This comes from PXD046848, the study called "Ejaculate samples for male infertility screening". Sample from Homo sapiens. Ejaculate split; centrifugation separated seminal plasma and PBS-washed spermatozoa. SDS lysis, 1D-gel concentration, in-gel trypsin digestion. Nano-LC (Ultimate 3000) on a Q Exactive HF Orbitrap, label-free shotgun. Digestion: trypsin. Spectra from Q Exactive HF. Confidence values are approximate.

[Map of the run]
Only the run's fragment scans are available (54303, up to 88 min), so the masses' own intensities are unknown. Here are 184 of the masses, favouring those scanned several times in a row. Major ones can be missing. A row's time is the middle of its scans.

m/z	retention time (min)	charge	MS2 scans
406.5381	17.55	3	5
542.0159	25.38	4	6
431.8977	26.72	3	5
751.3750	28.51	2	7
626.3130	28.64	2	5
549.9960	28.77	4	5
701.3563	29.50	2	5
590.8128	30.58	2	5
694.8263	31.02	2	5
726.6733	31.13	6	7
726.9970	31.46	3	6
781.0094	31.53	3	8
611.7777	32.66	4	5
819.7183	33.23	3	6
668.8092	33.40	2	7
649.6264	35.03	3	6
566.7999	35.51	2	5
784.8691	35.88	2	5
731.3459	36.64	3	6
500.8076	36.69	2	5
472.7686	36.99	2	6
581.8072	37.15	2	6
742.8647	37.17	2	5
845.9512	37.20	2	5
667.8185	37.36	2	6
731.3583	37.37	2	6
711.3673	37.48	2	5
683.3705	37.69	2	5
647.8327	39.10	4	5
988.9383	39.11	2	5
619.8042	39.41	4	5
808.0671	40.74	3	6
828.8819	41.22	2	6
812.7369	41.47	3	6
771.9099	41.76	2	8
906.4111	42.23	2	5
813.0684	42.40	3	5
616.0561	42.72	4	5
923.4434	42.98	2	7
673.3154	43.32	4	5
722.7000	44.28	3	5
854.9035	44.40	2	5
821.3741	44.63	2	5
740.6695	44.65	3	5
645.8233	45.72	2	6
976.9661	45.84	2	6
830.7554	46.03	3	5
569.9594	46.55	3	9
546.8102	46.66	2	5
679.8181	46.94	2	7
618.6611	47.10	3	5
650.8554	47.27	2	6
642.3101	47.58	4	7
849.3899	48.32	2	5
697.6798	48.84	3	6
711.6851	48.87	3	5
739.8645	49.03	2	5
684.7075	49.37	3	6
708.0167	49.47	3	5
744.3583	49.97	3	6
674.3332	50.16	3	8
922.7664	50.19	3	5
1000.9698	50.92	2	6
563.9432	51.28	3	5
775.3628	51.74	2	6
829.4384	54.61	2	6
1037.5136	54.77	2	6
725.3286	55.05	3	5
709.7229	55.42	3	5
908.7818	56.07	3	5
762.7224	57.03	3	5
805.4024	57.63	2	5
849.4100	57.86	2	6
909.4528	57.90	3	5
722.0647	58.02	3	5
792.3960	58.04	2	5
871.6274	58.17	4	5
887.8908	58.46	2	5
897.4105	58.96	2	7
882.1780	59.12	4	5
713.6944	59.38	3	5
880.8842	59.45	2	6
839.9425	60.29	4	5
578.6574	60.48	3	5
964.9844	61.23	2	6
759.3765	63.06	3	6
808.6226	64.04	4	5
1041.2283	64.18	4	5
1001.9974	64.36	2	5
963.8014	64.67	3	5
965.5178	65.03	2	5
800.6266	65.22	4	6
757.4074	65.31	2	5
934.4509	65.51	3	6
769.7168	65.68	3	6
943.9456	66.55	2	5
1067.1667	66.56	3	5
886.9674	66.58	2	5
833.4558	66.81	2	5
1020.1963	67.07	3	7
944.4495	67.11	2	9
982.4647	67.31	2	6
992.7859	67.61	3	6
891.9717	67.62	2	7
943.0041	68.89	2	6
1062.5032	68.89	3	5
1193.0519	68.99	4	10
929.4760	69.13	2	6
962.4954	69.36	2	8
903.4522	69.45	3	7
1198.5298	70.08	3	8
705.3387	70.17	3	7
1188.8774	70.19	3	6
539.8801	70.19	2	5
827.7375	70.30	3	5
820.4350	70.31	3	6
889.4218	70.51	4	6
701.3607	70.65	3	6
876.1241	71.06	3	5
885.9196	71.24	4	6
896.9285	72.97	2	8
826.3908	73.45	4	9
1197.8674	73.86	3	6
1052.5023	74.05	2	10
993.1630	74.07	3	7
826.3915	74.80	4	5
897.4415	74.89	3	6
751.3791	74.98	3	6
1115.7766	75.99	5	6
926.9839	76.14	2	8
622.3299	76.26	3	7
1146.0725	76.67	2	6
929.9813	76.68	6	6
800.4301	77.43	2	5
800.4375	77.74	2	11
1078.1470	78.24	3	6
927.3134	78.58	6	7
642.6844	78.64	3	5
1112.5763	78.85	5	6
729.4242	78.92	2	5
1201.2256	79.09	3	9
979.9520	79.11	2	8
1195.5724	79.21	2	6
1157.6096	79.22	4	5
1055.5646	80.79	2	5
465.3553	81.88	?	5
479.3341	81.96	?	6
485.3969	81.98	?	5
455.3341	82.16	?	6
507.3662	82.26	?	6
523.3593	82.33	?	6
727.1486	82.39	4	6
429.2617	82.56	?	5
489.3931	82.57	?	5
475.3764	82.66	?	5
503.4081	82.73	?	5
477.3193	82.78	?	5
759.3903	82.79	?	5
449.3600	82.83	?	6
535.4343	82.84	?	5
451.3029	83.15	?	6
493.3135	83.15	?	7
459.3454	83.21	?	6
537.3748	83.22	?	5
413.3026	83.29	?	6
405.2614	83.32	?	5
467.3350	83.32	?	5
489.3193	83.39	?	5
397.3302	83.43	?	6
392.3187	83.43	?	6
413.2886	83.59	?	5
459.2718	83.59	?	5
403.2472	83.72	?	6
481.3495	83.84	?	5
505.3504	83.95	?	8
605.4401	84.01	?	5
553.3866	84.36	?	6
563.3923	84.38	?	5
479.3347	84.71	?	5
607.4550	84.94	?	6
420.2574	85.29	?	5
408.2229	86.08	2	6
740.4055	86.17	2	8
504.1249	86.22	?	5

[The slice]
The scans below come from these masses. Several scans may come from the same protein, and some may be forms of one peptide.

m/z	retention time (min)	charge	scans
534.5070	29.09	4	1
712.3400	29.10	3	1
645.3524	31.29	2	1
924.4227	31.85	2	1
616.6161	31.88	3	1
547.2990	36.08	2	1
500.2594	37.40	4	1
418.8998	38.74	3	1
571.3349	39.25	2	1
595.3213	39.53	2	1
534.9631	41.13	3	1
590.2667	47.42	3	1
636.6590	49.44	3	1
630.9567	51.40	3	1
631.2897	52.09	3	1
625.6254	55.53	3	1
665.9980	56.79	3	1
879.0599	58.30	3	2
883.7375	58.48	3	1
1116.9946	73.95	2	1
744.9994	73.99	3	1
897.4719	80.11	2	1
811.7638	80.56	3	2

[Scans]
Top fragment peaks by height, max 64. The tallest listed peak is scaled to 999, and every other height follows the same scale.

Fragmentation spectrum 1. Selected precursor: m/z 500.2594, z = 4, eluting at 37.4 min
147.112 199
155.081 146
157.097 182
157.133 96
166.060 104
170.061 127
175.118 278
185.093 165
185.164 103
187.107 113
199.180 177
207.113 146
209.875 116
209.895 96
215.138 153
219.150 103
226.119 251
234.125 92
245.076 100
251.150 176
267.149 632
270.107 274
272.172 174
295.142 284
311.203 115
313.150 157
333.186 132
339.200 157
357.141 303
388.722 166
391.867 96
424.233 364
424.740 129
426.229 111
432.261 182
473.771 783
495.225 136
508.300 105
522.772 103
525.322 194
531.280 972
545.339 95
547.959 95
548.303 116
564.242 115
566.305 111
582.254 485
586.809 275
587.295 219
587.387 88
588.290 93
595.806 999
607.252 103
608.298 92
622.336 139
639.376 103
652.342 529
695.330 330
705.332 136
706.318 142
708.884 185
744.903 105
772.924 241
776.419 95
Candidate sequences:
#1 SPGDPGALLEDVAHNPRPR | firm, 99%
Source protein: SUN domain-containing protein 5 (SUN5, Q8TC36)
Assignments: {"y10++": 595.806, "y9++": 531.280, "y8++": 473.771, "y11++": 652.342, "b7": 582.254, "y7++": 424.233, "b8": 695.330, "b4": 357.141, "y1": 175.118, "y10-H2O++": 586.809, "internal PGD": 270.107, "internal PGA": 226.119, "y14++": 772.924, "y10-NH3++": 587.295, "y4": 525.322, "y12++": 708.884, "a2": 157.097, "y2": 272.172, "y6++": 388.722, "b2": 185.093, "internal PGAL": 339.200, "internal PG": 155.081, "y5-NH3": 622.336, "b7-H2O": 564.242, "y4-NH3": 508.300, "y5": 639.376, "y9-NH3++": 522.772, "internal ED": 245.076, "y6": 776.419, "y15+++": 547.959}

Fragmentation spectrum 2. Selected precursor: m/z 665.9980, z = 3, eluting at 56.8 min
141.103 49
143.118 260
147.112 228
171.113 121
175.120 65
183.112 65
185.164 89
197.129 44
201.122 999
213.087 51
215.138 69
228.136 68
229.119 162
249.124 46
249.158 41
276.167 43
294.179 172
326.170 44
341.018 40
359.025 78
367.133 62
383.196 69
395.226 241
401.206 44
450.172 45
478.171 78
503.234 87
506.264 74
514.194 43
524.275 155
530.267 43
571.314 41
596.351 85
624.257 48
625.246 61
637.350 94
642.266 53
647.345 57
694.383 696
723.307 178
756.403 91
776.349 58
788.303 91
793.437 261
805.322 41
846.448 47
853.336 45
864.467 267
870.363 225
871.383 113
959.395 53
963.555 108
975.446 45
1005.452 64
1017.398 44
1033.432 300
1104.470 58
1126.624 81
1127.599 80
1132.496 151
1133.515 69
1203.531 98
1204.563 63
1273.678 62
Candidate sequences:
#1 DLQDNHFYVAVGLETFK | firm, 99%
Source protein: Doublecortin domain-containing protein 2C (DCDC2C, A8MYV0)
Assignments: {"a2": 201.122, "y6": 694.383, "b8": 1033.432, "y8": 864.467, "y7": 793.437, "internal VA-CO": 143.118, "y3": 395.226, "y1": 147.112, "b7": 870.363, "b6": 723.307, "y2": 294.179, "b2": 229.119, "y4": 524.275, "b9": 1132.496, "internal VA": 171.113, "y9": 963.555, "b10": 1203.531, "y5": 637.350, "y10": 1126.624, "y4-H2O": 506.264, "internal DNH": 367.133, "y11": 1273.678, "internal TF": 249.124, "b7-NH3": 853.336, "y2-H2O": 276.167}

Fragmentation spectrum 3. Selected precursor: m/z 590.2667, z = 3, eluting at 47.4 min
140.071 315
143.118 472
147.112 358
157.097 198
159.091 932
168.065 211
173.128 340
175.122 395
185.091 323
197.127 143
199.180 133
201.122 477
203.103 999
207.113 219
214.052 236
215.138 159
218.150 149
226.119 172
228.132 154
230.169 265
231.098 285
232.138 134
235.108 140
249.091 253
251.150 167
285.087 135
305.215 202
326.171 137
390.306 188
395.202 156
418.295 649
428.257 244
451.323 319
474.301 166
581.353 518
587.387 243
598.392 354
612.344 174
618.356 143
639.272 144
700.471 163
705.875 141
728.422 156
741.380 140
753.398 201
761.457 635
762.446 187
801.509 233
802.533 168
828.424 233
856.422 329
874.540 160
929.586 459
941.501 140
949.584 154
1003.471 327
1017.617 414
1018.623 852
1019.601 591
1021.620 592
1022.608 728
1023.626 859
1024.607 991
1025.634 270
Candidate sequences:
#1 TEWDSFFDESGHLAK | firm, 99%
Source protein: TBC1 domain family member 21 (TBC1D21, Q8IYX1)
Assignments: {"a2": 203.103, "W immonium": 159.091, "y2-NH3": 201.122, "y1": 147.112, "y8": 856.422, "y9": 1003.471, "b2": 231.098, "y6": 612.344, "internal SGHL": 395.202, "y2": 218.150, "y7": 741.380}

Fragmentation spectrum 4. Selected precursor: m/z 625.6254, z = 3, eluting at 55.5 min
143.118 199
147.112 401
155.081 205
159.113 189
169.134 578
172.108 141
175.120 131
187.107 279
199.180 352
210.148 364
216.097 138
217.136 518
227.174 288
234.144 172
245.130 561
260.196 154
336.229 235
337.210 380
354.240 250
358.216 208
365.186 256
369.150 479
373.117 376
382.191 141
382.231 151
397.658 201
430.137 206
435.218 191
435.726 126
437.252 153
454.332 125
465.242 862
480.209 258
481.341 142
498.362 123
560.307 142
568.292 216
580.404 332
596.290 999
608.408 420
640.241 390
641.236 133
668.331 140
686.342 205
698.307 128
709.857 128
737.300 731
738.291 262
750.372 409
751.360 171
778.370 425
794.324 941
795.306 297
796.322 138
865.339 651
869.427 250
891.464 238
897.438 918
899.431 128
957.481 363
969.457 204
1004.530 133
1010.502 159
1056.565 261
Candidate sequences:
#1 DVLHMPGFLAGPC[Carbamidomethyl]DMSK | firm, 99%
Source protein: Transmembrane protein 190 (TMEM190, Q8WZ59)
Assignments: {"b5": 596.290, "y7": 794.324, "b8": 897.438, "b4": 465.242, "y6": 737.300, "y8": 865.339, "y6++": 369.150, "b7": 750.372, "y1": 147.112, "y5": 640.241, "internal PC[Carbamidomethyl]D": 373.117, "a2": 187.107, "y4": 480.209, "y3": 365.186, "a8": 869.427, "a5": 568.292, "internal GPC[Carbamidomethyl]D": 430.137, "internal PG": 155.081, "y7++": 397.658, "y2": 234.144, "b9": 1010.502, "a4": 437.252, "internal LHM": 382.191}

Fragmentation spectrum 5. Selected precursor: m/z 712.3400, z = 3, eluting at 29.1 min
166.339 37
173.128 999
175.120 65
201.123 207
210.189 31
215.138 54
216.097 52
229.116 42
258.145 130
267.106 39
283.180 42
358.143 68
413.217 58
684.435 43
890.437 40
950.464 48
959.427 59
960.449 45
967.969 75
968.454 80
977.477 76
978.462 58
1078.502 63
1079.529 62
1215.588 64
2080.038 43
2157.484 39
Candidate sequences:
#1 SIGASIDFEHTSVTYNHEK | good, 90%
Source protein: SUN domain-containing protein 5 (SUN5, Q8TC36)
Assignments: {"a2": 173.128, "b2": 201.123, "b3": 258.145, "y8": 977.477, "y10": 1215.588, "y9": 1078.502, "y17-NH3++": 959.427, "y3": 413.217, "internal GAS": 216.097, "y8-NH3": 960.449, "y7": 890.437}

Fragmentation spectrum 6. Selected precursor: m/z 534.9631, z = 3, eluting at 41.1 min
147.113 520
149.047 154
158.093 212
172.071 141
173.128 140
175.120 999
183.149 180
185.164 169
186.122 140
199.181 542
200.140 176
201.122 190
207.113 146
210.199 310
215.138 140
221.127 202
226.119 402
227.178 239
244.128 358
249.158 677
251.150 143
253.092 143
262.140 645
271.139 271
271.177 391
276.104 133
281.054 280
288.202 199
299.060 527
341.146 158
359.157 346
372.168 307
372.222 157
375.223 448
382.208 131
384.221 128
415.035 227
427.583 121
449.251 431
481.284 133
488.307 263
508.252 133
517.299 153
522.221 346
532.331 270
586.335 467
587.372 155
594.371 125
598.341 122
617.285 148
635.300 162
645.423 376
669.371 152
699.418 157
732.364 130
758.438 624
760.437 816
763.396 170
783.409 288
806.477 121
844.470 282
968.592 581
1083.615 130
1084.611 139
Candidate sequences:
#1 IYDKDPLGNVLIDK | firm, 99%
Source protein: TBC1 domain family member 21 (TBC1D21, Q8IYX1)
Assignments: {"a2": 249.158, "y2": 262.140, "y7": 758.438, "y9": 968.592, "y1": 147.113, "y3": 375.223, "y2-H2O": 244.128, "internal DKD": 359.157, "internal YDKD": 522.221, "internal GNV": 271.139, "y4": 488.307, "b5": 635.300, "y5": 587.372, "b5-H2O": 617.285, "y10 iso1": 1084.611, "internal PLGN": 382.208, "b6": 732.364, "y10": 1083.615, "internal LGNV": 384.221}

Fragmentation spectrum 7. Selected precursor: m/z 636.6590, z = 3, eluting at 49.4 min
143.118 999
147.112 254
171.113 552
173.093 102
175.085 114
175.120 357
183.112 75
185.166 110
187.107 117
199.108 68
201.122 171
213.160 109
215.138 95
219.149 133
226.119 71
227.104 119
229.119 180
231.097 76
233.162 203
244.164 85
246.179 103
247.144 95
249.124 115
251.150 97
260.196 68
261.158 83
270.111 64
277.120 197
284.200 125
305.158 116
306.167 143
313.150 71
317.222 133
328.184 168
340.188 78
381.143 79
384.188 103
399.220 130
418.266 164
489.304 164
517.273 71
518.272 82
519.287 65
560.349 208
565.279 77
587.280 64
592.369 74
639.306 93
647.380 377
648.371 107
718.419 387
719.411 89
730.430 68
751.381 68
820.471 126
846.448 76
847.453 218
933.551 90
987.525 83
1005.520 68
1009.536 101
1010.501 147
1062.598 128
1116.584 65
Candidate sequences:
#1 AVLDVFEEGTEASAATAVK | firm, 99%
Source protein: Alpha-1-antichymotrypsin (SERPINA3, P01011)
Assignments: {"a2": 143.118, "b2": 171.113, "y8": 718.419, "y7": 647.380, "y1": 147.112, "y9": 847.453, "y6": 560.349, "internal FE": 277.120, "internal LD": 229.119, "y4-NH3++": 201.122, "y4": 418.266, "y5": 489.304, "y3": 317.222, "internal VF-CO": 219.149, "b4": 399.220, "b3": 284.200, "internal FE-CO": 249.124, "internal VL-CO": 185.166, "internal VL": 213.160, "y2": 246.179, "internal AT": 173.093, "internal VF": 247.144, "y11-H2O": 987.525, "internal TE": 231.097, "y11": 1005.520}
Likely interfering peptide: LPEIYIQLQR (2+, m/z 636.87): y1 175.120, b3 340.188, y6 820.471, y7 933.551, y8 1062.598

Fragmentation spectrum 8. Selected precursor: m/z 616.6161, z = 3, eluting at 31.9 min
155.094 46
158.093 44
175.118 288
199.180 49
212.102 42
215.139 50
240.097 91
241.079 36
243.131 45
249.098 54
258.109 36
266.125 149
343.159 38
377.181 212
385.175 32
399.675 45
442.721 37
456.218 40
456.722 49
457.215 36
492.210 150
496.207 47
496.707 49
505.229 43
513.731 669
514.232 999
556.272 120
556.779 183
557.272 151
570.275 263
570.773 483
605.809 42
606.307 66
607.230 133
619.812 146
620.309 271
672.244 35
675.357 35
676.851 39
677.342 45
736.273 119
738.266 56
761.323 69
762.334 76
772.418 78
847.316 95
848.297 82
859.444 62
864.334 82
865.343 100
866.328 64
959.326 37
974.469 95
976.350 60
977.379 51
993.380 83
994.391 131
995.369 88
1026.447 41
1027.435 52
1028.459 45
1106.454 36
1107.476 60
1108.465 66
Candidate sequences:
#1 ESC[Carbamidomethyl]GGQAAIDSPNLC[Carbamidomethyl]LR | good, 90%
Source protein: Transmembrane protein 190 (TMEM190, Q8WZ59)
Assignments: {"y1": 175.118, "y8": 974.469, "y6": 772.418, "y11-H2O++": 606.307, "y7": 859.444, "y1-NH3": 158.093, "b7-H2O": 672.244, "y5": 675.357}
Likely interfering peptide: HQHGSHGGLDIVIIEQEDDSDR (4+, m/z 615.04): b2 266.125, y5 607.230, y6 736.273, y7 864.334, b10 1026.447, y9 1106.454

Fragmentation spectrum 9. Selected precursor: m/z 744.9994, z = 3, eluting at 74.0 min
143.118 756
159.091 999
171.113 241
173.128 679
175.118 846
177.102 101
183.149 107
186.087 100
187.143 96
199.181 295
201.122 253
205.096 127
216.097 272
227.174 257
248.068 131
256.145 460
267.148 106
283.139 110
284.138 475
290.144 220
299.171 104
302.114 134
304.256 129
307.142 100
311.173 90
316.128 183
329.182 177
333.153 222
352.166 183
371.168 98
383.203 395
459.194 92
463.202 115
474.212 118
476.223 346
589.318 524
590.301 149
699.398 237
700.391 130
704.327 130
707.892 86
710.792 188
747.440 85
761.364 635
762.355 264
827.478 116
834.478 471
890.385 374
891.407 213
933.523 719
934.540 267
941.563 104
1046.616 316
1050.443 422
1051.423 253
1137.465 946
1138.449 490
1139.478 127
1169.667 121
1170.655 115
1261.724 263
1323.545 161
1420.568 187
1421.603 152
Candidate sequences:
#1 GIQGFFYPWSC[Carbamidomethyl]EGDIWDR | firm, 99%
Source protein: Transmembrane protein 190 (TMEM190, Q8WZ59)
Assignments: {"W immonium": 159.091, "y9": 1137.465, "y1": 175.118, "a2": 143.118, "y6": 761.364, "y4": 589.318, "internal PW": 284.138, "internal PW-CO": 256.145, "y8": 1050.443, "y7": 890.385, "y3": 476.223, "b2": 171.113, "internal QGF": 333.153, "y2": 290.144, "y11++": 710.792, "y11": 1420.568, "internal GFF": 352.166, "y10": 1323.545, "internal WD": 302.114, "internal SC[Carbamidomethyl]": 248.068, "y5": 704.327, "internal GF": 205.096, "b3": 299.171, "internal GF-CO": 177.102, "internal QG": 186.087, "internal PWS": 371.168, "y3-NH3": 459.194}

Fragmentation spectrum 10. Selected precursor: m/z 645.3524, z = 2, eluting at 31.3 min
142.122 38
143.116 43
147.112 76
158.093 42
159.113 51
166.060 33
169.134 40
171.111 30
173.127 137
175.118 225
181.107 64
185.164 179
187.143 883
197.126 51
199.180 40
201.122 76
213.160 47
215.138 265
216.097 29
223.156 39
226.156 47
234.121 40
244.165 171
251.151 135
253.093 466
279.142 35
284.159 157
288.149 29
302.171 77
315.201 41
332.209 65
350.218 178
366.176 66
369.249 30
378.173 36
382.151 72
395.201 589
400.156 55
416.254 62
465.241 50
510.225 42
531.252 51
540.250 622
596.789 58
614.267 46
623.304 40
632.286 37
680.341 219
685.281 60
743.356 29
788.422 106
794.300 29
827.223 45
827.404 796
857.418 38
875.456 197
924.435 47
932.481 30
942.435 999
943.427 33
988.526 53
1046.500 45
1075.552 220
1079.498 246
Candidate sequences:
#1 TISLSGSLDTAPK | firm, 99%
Source protein: SUN domain-containing protein 5 (SUN5, Q8TC36)
Assignments: {"a2": 187.143, "b2": 215.138, "y11": 1075.552, "y9": 875.456, "y2": 244.165, "b3-H2O": 284.159, "y8": 788.422, "b3": 302.171, "y1": 147.112, "y4": 416.254, "y10": 988.526, "b2-H2O": 197.126, "y2-H2O": 226.156, "y3": 315.201}
Likely interfering peptide: VLHDFGLDGYR (2+, m/z 646.32): y1 175.118, b2 213.160, b3 350.218, y3 395.201, b4 465.241, y7 827.404, y8 942.435

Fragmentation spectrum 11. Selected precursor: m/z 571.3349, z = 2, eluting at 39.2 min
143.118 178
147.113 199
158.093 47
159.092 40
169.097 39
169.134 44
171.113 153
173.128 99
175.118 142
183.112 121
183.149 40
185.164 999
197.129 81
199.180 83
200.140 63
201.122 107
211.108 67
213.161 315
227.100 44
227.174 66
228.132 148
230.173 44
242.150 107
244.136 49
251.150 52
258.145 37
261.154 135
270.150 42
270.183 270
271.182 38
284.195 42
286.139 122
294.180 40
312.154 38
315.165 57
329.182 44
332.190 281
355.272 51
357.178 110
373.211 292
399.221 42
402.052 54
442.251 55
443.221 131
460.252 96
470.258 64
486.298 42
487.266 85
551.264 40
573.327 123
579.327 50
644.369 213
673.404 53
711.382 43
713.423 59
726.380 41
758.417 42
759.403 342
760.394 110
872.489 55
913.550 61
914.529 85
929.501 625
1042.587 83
Candidate sequences:
#1 VLGLDALQAGGK | firm, 99%
Source protein: Doublecortin domain-containing protein 2C (DCDC2C, A8MYV0)
Assignments: {"a2": 185.164, "y10": 929.501, "y8": 759.403, "b2": 213.161, "y4": 332.190, "b3": 270.183, "y7": 644.369, "y1": 147.113, "internal LG-CO": 143.118, "internal LG": 171.113, "y3": 261.154, "y5-NH3": 443.221, "y6": 573.327, "internal GLD": 286.139, "internal GLDA": 357.178, "internal LQ": 242.150, "y5": 460.252, "y11": 1042.587, "y4-NH3": 315.165, "y9": 872.489, "internal LGL": 284.195, "internal LGLD": 399.221}

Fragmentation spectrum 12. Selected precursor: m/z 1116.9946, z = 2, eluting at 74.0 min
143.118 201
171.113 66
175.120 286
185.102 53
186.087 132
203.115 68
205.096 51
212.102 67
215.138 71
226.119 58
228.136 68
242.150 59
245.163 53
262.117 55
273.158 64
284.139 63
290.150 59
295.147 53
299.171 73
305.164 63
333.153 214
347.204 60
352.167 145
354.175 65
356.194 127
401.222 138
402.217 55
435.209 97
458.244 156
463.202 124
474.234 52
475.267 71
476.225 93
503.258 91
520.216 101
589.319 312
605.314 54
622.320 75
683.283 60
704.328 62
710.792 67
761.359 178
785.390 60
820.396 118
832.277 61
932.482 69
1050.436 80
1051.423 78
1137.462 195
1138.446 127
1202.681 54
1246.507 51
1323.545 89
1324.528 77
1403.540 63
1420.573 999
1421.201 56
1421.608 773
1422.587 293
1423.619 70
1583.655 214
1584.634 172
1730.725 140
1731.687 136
Same neutral mass as scan 9, in a different charge state and at about the same time. Recurring here: scan 9's y4, y5, y6, y8, y9, y10, y11 and y11++.
Candidate sequences:
#1 GIQGFFYPWSC[Carbamidomethyl]EGDIWDR | firm, 99%
Source protein: Transmembrane protein 190 (TMEM190, Q8WZ59)
Assignments: {"y11": 1420.573, "y4": 589.319, "y1": 175.120, "internal QGF": 333.153, "y12": 1583.655, "a2": 143.118, "y9": 1137.462, "y6": 761.359, "internal GFF": 352.167, "y13": 1730.725, "internal QG": 186.087, "b4": 356.194, "y3": 476.225, "b5": 503.258, "y10": 1323.545, "y8": 1050.436, "b3": 299.171, "a5": 475.267, "y11++": 710.792, "b2": 171.113, "internal PW": 284.139, "y5": 704.328, "internal IQ": 242.150, "y2": 290.150, "internal FF": 295.147, "internal GF": 205.096}

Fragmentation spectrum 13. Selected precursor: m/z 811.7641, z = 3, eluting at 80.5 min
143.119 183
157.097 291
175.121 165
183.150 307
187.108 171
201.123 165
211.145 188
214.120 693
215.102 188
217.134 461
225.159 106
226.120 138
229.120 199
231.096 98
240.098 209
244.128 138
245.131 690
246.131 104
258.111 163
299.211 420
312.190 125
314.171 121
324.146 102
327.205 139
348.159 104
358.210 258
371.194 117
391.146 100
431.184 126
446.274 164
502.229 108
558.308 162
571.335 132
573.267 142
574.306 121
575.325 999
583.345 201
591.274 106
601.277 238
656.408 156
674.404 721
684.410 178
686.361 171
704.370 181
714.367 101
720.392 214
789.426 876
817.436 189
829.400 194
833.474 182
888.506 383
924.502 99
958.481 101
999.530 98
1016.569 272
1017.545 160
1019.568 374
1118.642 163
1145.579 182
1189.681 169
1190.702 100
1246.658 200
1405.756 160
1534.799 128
Candidate sequences:
#1 AATFEALLEQLTEQVDVPFGVR | firm, 99%
Source protein: Doublecortin domain-containing protein 2C (DCDC2C, A8MYV0)
Assignments: {"y5": 575.325, "y7": 789.426, "y6": 674.404, "y8": 888.506, "y9": 1016.569, "y11": 1246.658, "b8": 817.436, "y10": 1145.579, "b7": 704.370, "b7-H2O": 686.361, "y1": 175.121, "y5-NH3": 558.308, "b6-H2O": 573.267, "b3-H2O": 226.120, "b3": 244.128, "internal EAL": 314.171, "internal LEQ": 371.194, "b5-H2O": 502.229, "b6": 591.274, "internal FEA": 348.159, "y9-NH3": 999.530}
Likely interfering peptide: GVGLPFLPITSSDIDVVESEAVSVLHHWLK (4+, m/z 811.94): b2 157.097, b3 214.120, b4 327.205, b7 684.410, y5 720.392, y10 1189.681, y12 1405.756, y13 1534.799

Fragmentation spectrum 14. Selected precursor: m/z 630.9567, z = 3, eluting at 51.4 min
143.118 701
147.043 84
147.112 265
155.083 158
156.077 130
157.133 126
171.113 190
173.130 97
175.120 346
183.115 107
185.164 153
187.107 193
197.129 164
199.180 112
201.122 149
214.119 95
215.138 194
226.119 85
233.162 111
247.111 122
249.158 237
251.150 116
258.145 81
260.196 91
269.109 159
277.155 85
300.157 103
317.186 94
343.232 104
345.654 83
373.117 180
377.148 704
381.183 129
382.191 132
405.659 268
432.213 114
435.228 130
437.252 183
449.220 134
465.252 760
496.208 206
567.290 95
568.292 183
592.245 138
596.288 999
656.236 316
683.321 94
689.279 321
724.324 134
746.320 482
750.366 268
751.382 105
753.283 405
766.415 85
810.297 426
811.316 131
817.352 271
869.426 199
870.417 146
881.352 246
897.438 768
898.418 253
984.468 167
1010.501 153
Against scan 4, this peptide measures about 15.99 Da heavier. Recurring here: that scan's b4, b5, b7, b8, b9 and y1. Moved by the same mass, divided by the ion's charge: that scan's y3 to 381.183, y4 to 496.208, y5 to 656.236, y6 to 753.283, y6++ to 377.148.
Candidate sequences:
#1 DVLHMPGFLAGPC[Carbamidomethyl]DM[Oxidation]SK | firm, 99%
Source protein: Transmembrane protein 190 (TMEM190, Q8WZ59)
Assignments: {"b5": 596.288, "b8": 897.438, "b4": 465.252, "y6++": 377.148, "y7": 810.297, "y6": 753.283, "y5": 656.236, "y8-CH4SO": 817.352, "y7++": 405.659, "b7": 750.366, "y1": 147.112, "y8": 881.352, "y4": 496.208, "a2": 187.107, "a5": 568.292, "a4": 437.252, "internal PC[Carbamidomethyl]D": 373.117, "internal HM": 269.109, "internal PG": 155.083, "b9": 1010.501, "b8++": 449.220, "internal LHM": 382.191, "y3": 381.183, "internal LH": 251.150, "y4-CH4SO": 432.213, "internal AGP": 226.119}

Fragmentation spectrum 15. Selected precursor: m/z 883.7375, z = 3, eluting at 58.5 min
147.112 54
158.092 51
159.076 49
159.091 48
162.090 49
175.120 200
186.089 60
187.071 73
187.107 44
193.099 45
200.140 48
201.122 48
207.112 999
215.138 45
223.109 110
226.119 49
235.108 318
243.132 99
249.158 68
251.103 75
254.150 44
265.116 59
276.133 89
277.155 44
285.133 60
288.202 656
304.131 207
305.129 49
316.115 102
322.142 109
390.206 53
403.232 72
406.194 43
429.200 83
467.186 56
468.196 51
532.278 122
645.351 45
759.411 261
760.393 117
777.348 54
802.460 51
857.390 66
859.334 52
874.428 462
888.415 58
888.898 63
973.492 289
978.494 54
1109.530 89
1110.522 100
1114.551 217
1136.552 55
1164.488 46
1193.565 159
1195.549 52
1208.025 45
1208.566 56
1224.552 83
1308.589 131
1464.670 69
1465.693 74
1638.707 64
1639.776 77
Candidate sequences:
#1 SFSYIEFHC[Propionamide]GVDGYVDNIEDLR | fair, 70%
Source protein: Epididymal secretory protein E3-alpha (EDDM3A, Q14507), if the peptide is right
Assignments: {"a2": 207.112, "y2": 288.202, "y7": 874.428, "b2": 235.108, "y8": 973.492, "y6": 759.411, "b3-H2O": 304.131, "y1": 175.120, "y10": 1193.565, "y11": 1308.589, "y4": 532.278, "internal SY-CO": 223.109, "b3": 322.142, "y7-NH3++": 429.200, "internal SY": 251.103, "y3": 403.232, "y13": 1464.670, "internal YI-CO": 249.158, "y7-NH3": 857.390, "internal FH": 285.133, "y15++": 888.415, "b4-H2O": 467.186, "y9": 1136.552, "y1-NH3": 158.092, "y5": 645.351, "internal YI": 277.155}

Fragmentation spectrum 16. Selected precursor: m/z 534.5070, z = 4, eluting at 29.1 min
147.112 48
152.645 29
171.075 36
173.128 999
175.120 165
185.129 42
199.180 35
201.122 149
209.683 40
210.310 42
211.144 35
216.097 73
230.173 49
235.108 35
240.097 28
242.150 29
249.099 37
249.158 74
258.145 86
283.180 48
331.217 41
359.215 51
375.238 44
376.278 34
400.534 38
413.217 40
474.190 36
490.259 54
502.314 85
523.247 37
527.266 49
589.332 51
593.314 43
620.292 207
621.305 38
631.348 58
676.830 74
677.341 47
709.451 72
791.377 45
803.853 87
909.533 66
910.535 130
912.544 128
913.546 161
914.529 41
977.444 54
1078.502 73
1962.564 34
The same neutral mass as scan 5, at another charge and at about the same time. Shared peaks include scan 5's b2, b3, y3 and y9.
Candidate sequences:
#1 SIGASIDFEHTSVTYNHEK | good, 90%
Source protein: SUN domain-containing protein 5 (SUN5, Q8TC36)
Assignments: {"a2": 173.128, "b2": 201.122, "y13++": 803.853, "b3": 258.145, "internal GAS": 216.097, "y9": 1078.502, "y4": 527.266, "y1": 147.112, "y6": 791.377, "y3": 413.217, "internal IGA": 242.150}

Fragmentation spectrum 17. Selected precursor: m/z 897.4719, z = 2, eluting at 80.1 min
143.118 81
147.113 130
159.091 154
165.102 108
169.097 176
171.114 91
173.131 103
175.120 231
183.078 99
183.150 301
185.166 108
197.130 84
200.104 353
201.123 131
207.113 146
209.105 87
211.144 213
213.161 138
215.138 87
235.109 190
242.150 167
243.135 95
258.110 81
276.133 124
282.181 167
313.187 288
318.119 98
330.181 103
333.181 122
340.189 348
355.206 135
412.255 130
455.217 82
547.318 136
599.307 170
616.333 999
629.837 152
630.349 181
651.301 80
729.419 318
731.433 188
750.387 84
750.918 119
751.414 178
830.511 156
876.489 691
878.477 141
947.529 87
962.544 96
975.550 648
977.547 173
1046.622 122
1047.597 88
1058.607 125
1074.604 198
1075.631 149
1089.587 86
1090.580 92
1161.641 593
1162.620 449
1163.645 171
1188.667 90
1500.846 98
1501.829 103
Candidate sequences:
#1 FSLSDWDIVLATIGEK | good, 90%
Source protein: Doublecortin domain-containing protein 2C (DCDC2C, A8MYV0)
Assignments: {"b2": 235.109, "y7": 731.433, "y8": 830.511, "W immonium": 159.091, "a2": 207.113, "y5": 547.318, "y1": 147.113, "y10": 1058.607, "y3": 333.181, "b3-H2O": 330.181}
Likely interfering peptide: AQLVVIAHDVDPIELVVFLPALC[Carbamidomethyl]R (3+, m/z 896.51): y1 175.120, b2 200.104, b3 313.187, b4 412.255, b9 947.529, y8 975.550

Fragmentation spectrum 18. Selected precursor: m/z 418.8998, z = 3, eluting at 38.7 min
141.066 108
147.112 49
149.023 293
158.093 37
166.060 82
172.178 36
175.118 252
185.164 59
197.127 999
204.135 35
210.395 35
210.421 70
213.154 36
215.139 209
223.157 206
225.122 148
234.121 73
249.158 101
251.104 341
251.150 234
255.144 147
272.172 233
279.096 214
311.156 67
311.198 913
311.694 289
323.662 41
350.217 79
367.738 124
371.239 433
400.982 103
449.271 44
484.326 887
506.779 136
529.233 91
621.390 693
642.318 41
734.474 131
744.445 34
Candidate sequences:
#1 ELDYIHIVPR | firm, 99%
Source protein: Doublecortin domain-containing protein 2C (DCDC2C, A8MYV0)
Assignments: {"internal VP": 197.127, "y5++": 311.198, "y4": 484.326, "y5": 621.390, "y3": 371.239, "internal DY-CO": 251.104, "y1": 175.118, "internal IH": 251.150, "y2": 272.172, "internal DY": 279.096, "a2": 215.139, "internal IH-CO": 223.157, "b2-H2O": 225.122, "y2-NH3": 255.144, "y8++": 506.779, "y6": 734.474, "y6++": 367.738, "internal HIV": 350.217, "y7++": 449.271, "y1-NH3": 158.093}

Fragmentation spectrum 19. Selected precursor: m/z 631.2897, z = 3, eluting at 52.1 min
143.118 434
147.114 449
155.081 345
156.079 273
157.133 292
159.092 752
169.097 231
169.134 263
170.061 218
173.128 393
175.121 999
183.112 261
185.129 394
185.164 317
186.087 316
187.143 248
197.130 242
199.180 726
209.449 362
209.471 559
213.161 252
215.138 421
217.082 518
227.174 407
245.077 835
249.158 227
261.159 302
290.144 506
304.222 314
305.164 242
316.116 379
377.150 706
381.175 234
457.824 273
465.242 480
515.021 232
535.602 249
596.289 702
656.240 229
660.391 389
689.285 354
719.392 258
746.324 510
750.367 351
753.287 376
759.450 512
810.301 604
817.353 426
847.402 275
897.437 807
Candidate sequences:
#1 DVLHMPGFLAGPC[Carbamidomethyl]DM[Oxidation]SK selected as M+1 | firm, 99%
Source protein: Transmembrane protein 190 (TMEM190, Q8WZ59)
Assignments: {"b8": 897.437, "y6++": 377.150, "b5": 596.289, "y7": 810.301, "b4": 465.242, "y1": 147.114, "y8-CH4SO": 817.353, "y6": 753.287, "b7": 750.367, "y3": 381.175, "y5": 656.240}

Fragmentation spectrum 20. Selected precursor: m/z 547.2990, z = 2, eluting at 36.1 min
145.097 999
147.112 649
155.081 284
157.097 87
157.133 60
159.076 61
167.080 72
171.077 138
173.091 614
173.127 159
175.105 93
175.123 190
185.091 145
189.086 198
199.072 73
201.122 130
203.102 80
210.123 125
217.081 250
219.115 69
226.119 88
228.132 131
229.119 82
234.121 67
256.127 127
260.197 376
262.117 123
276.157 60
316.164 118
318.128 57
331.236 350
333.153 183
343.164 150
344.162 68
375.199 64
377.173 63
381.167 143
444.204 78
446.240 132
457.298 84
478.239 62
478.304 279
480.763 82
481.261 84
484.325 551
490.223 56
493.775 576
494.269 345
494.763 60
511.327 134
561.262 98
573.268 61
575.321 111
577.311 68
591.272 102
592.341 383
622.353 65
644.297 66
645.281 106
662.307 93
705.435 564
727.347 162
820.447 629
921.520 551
Candidate sequences:
#1 ATTDLNFALK | firm, 99%
Source protein: Equatorin (EQTN, Q9NQ60)
Assignments: {"a2": 145.097, "y1": 147.112, "y7": 820.447, "b2": 173.091, "y6": 705.435, "y8": 921.520, "y5": 592.341, "y2": 260.197, "y3": 331.236, "b2-H2O": 155.081, "y4": 478.304, "internal TD": 217.081, "internal TD-CO": 189.086, "internal NFA": 333.153, "internal DLN": 343.164, "internal TT-H2O": 185.091, "internal LNFA": 446.240, "internal LN": 228.132, "internal DL-CO": 201.122, "b3-H2O": 256.127, "internal NF": 262.117, "y5-NH3": 575.321, "internal DL": 229.119, "internal TT": 203.102, "internal TD-H2O": 199.072, "internal FA": 219.115, "internal TTD": 318.128}

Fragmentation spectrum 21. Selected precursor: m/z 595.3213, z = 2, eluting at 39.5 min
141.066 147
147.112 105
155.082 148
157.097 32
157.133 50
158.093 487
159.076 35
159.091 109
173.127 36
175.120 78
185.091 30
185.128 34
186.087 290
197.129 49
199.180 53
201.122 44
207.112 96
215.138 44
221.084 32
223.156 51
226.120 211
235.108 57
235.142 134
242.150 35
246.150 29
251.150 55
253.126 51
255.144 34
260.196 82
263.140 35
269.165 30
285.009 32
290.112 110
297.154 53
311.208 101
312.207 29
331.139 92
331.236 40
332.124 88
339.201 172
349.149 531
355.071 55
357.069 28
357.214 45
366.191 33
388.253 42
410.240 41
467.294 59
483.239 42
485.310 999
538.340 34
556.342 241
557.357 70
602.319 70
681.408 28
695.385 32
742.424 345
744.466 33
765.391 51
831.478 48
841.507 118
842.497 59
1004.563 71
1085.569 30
Candidate sequences:
#1 NAYVWAPGALK | firm, 99%
Source protein: Epididymal secretory protein E3-alpha (EDDM3A, Q14507)
Assignments: {"y5": 485.310, "b3": 349.149, "a2": 158.093, "y7": 742.424, "b2": 186.087, "y6": 556.342, "internal APG": 226.120, "internal PGAL": 339.201, "internal PG": 155.082, "internal YV-CO": 235.142, "y8": 841.507, "W immonium": 159.091, "y1": 147.112, "internal AY-CO": 207.112, "b3-H2O": 331.139, "b3-NH3": 332.124, "y2": 260.196, "y9": 1004.563, "internal AY": 235.108, "internal APGA": 297.154, "internal AL-CO": 157.133, "y4": 388.253, "y3": 331.236, "internal YV": 263.140, "internal GAL": 242.150, "internal AL": 185.128}

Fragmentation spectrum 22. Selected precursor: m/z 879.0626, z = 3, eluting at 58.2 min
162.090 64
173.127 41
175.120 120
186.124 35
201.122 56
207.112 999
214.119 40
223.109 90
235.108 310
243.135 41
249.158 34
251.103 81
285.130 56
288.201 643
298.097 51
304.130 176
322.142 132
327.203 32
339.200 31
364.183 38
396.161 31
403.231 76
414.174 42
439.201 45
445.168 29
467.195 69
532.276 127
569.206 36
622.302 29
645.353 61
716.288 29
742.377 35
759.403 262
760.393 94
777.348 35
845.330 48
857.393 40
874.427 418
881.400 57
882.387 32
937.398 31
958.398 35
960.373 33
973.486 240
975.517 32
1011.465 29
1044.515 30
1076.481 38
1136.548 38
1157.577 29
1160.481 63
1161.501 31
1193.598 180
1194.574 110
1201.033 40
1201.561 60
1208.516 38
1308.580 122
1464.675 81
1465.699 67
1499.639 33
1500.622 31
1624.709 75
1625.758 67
Candidate sequences:
#1 SFSYIEFHC[Carbamidomethyl]GVDGYVDNIEDLR | firm, 99%
Source protein: Epididymal secretory protein E3-alpha (EDDM3A, Q14507)
Assignments: {"a2": 207.112, "y2": 288.201, "y7": 874.427, "b2": 235.108, "y6": 759.403, "y8": 973.486, "y10": 1193.598, "b3-H2O": 304.130, "b3": 322.142, "y4": 532.276, "y1": 175.120, "internal SY-CO": 223.109, "y13": 1464.675, "internal SY": 251.103, "y3": 403.231, "y14": 1624.709, "b4-H2O": 467.195, "y5": 645.353, "y15++": 881.400, "internal HC[Carbamidomethyl]": 298.097, "internal IE": 243.135, "y20++": 1201.033, "y7-NH3": 857.393, "y9": 1136.548, "y6-NH3": 742.377, "b13": 1499.639, "internal FHC[Carbamidomethyl]": 445.168, "b8": 1011.465}

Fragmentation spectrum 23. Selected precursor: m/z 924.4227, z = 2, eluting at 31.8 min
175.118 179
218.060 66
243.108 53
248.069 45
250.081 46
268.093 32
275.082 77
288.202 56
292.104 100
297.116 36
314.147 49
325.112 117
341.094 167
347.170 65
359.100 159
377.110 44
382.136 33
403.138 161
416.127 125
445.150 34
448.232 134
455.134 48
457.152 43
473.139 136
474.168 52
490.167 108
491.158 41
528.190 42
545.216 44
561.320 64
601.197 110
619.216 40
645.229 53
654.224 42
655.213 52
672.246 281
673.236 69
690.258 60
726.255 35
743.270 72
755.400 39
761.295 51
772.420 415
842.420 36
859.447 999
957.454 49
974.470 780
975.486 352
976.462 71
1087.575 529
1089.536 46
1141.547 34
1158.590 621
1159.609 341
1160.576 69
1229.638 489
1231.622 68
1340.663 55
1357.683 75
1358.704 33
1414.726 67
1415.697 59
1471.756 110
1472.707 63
The same neutral mass as scan 8, in a different charge state and at about the same time. Recurring here: that scan's y1, y6, y7 and y8.
Candidate sequences:
#1 ESC[Carbamidomethyl]GGQAAIDSPNLC[Carbamidomethyl]LR | firm, 99%
Source protein: Transmembrane protein 190 (TMEM190, Q8WZ59)
Assignments: {"y7": 859.447, "y8": 974.470, "y10": 1158.590, "y9": 1087.575, "y11": 1229.638, "y6": 772.420, "b7-H2O": 672.246, "y1": 175.118, "internal C[Carbamidomethyl]GGQ": 403.138, "b3-H2O": 359.100, "b5-H2O": 473.139, "y3": 448.232, "b4-H2O": 416.127, "b6-H2O": 601.197, "y14": 1471.756, "internal C[Carbamidomethyl]GG": 275.082, "y12": 1357.683, "b8-H2O": 743.270, "b7-NH3": 673.236, "y13": 1414.726, "internal C[Carbamidomethyl]G": 218.060, "y4": 561.320, "b7": 690.258, "y2": 288.202, "y12-NH3": 1340.663, "internal GGQ": 243.108, "b8": 761.295, "internal GGQA": 314.147, "y8-NH3": 957.454, "internal SC[Carbamidomethyl]": 248.069, "b3": 377.110, "b5": 491.158, "b6": 619.216, "y6-NH3": 755.400, "y7-NH3": 842.420, "y10-NH3": 1141.547}

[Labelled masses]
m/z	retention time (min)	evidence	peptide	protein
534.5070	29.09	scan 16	SIGASIDFEHTSVTYNHEK	SUN5
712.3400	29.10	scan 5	SIGASIDFEHTSVTYNHEK	SUN5
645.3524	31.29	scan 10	TISLSGSLDTAPK	SUN5
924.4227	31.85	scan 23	ESC[Carbamidomethyl]GGQAAIDSPNLC[Carbamidomethyl]LR	TMEM190
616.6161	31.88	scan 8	ESC[Carbamidomethyl]GGQAAIDSPNLC[Carbamidomethyl]LR	TMEM190
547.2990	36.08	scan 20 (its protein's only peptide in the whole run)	ATTDLNFALK	EQTN (rests on one peptide)
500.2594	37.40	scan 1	SPGDPGALLEDVAHNPRPR	SUN5
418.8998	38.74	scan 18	ELDYIHIVPR	DCDC2C
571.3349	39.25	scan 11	VLGLDALQAGGK	DCDC2C
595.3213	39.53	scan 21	NAYVWAPGALK	EDDM3A
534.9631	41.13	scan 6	IYDKDPLGNVLIDK	TBC1D21
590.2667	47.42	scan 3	TEWDSFFDESGHLAK	TBC1D21
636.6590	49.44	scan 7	AVLDVFEEGTEASAATAVK	SERPINA3
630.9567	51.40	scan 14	DVLHMPGFLAGPC[Carbamidomethyl]DM[Oxidation]SK	TMEM190
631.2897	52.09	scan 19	DVLHMPGFLAGPC[Carbamidomethyl]DM[Oxidation]SK selected as M+1	TMEM190
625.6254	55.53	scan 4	DVLHMPGFLAGPC[Carbamidomethyl]DMSK	TMEM190
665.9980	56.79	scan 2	DLQDNHFYVAVGLETFK	DCDC2C
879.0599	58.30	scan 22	SFSYIEFHC[Carbamidomethyl]GVDGYVDNIEDLR	EDDM3A
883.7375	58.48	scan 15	SFSYIEFHC[Propionamide]GVDGYVDNIEDLR (uncertain)	EDDM3A, if the peptide is right
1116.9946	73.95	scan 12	GIQGFFYPWSC[Carbamidomethyl]EGDIWDR	TMEM190
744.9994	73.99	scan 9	GIQGFFYPWSC[Carbamidomethyl]EGDIWDR	TMEM190
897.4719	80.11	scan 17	FSLSDWDIVLATIGEK	DCDC2C
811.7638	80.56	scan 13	AATFEALLEQLTEQVDVPFGVR	DCDC2C

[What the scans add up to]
- Scans 1, 5, 10 and 16: 3 peptides of SUN domain-containing protein 5 (SUN5, Q8TC36). These scans cover residues 7-25, 203-221 and 282-294 of its 379 residues.
- Scans 2, 11, 13, 17 and 18: 5 peptides of Doublecortin domain-containing protein 2C (DCDC2C, A8MYV0). These scans cover residues 40-61, 72-83, 94-103, 158-173 and 196-212 of its 364 residues.
- Scans 3 and 6: 2 peptides of TBC1 domain family member 21 (TBC1D21, Q8IYX1). These scans cover residues 30-44 and 129-142 of its 336 residues.
- Scans 4, 8, 9, 12, 14, 19 and 23: 3 peptides of Transmembrane protein 190 (TMEM190, Q8WZ59). These scans cover residues 23-57 and 108-124 of its 177 residues.
- Scans 21 and 22: 2 peptides of Epididymal secretory protein E3-alpha (EDDM3A, Q14507). These scans cover residues 91-101 and 119-140 of its 147 residues. Scan 15 may belong here too.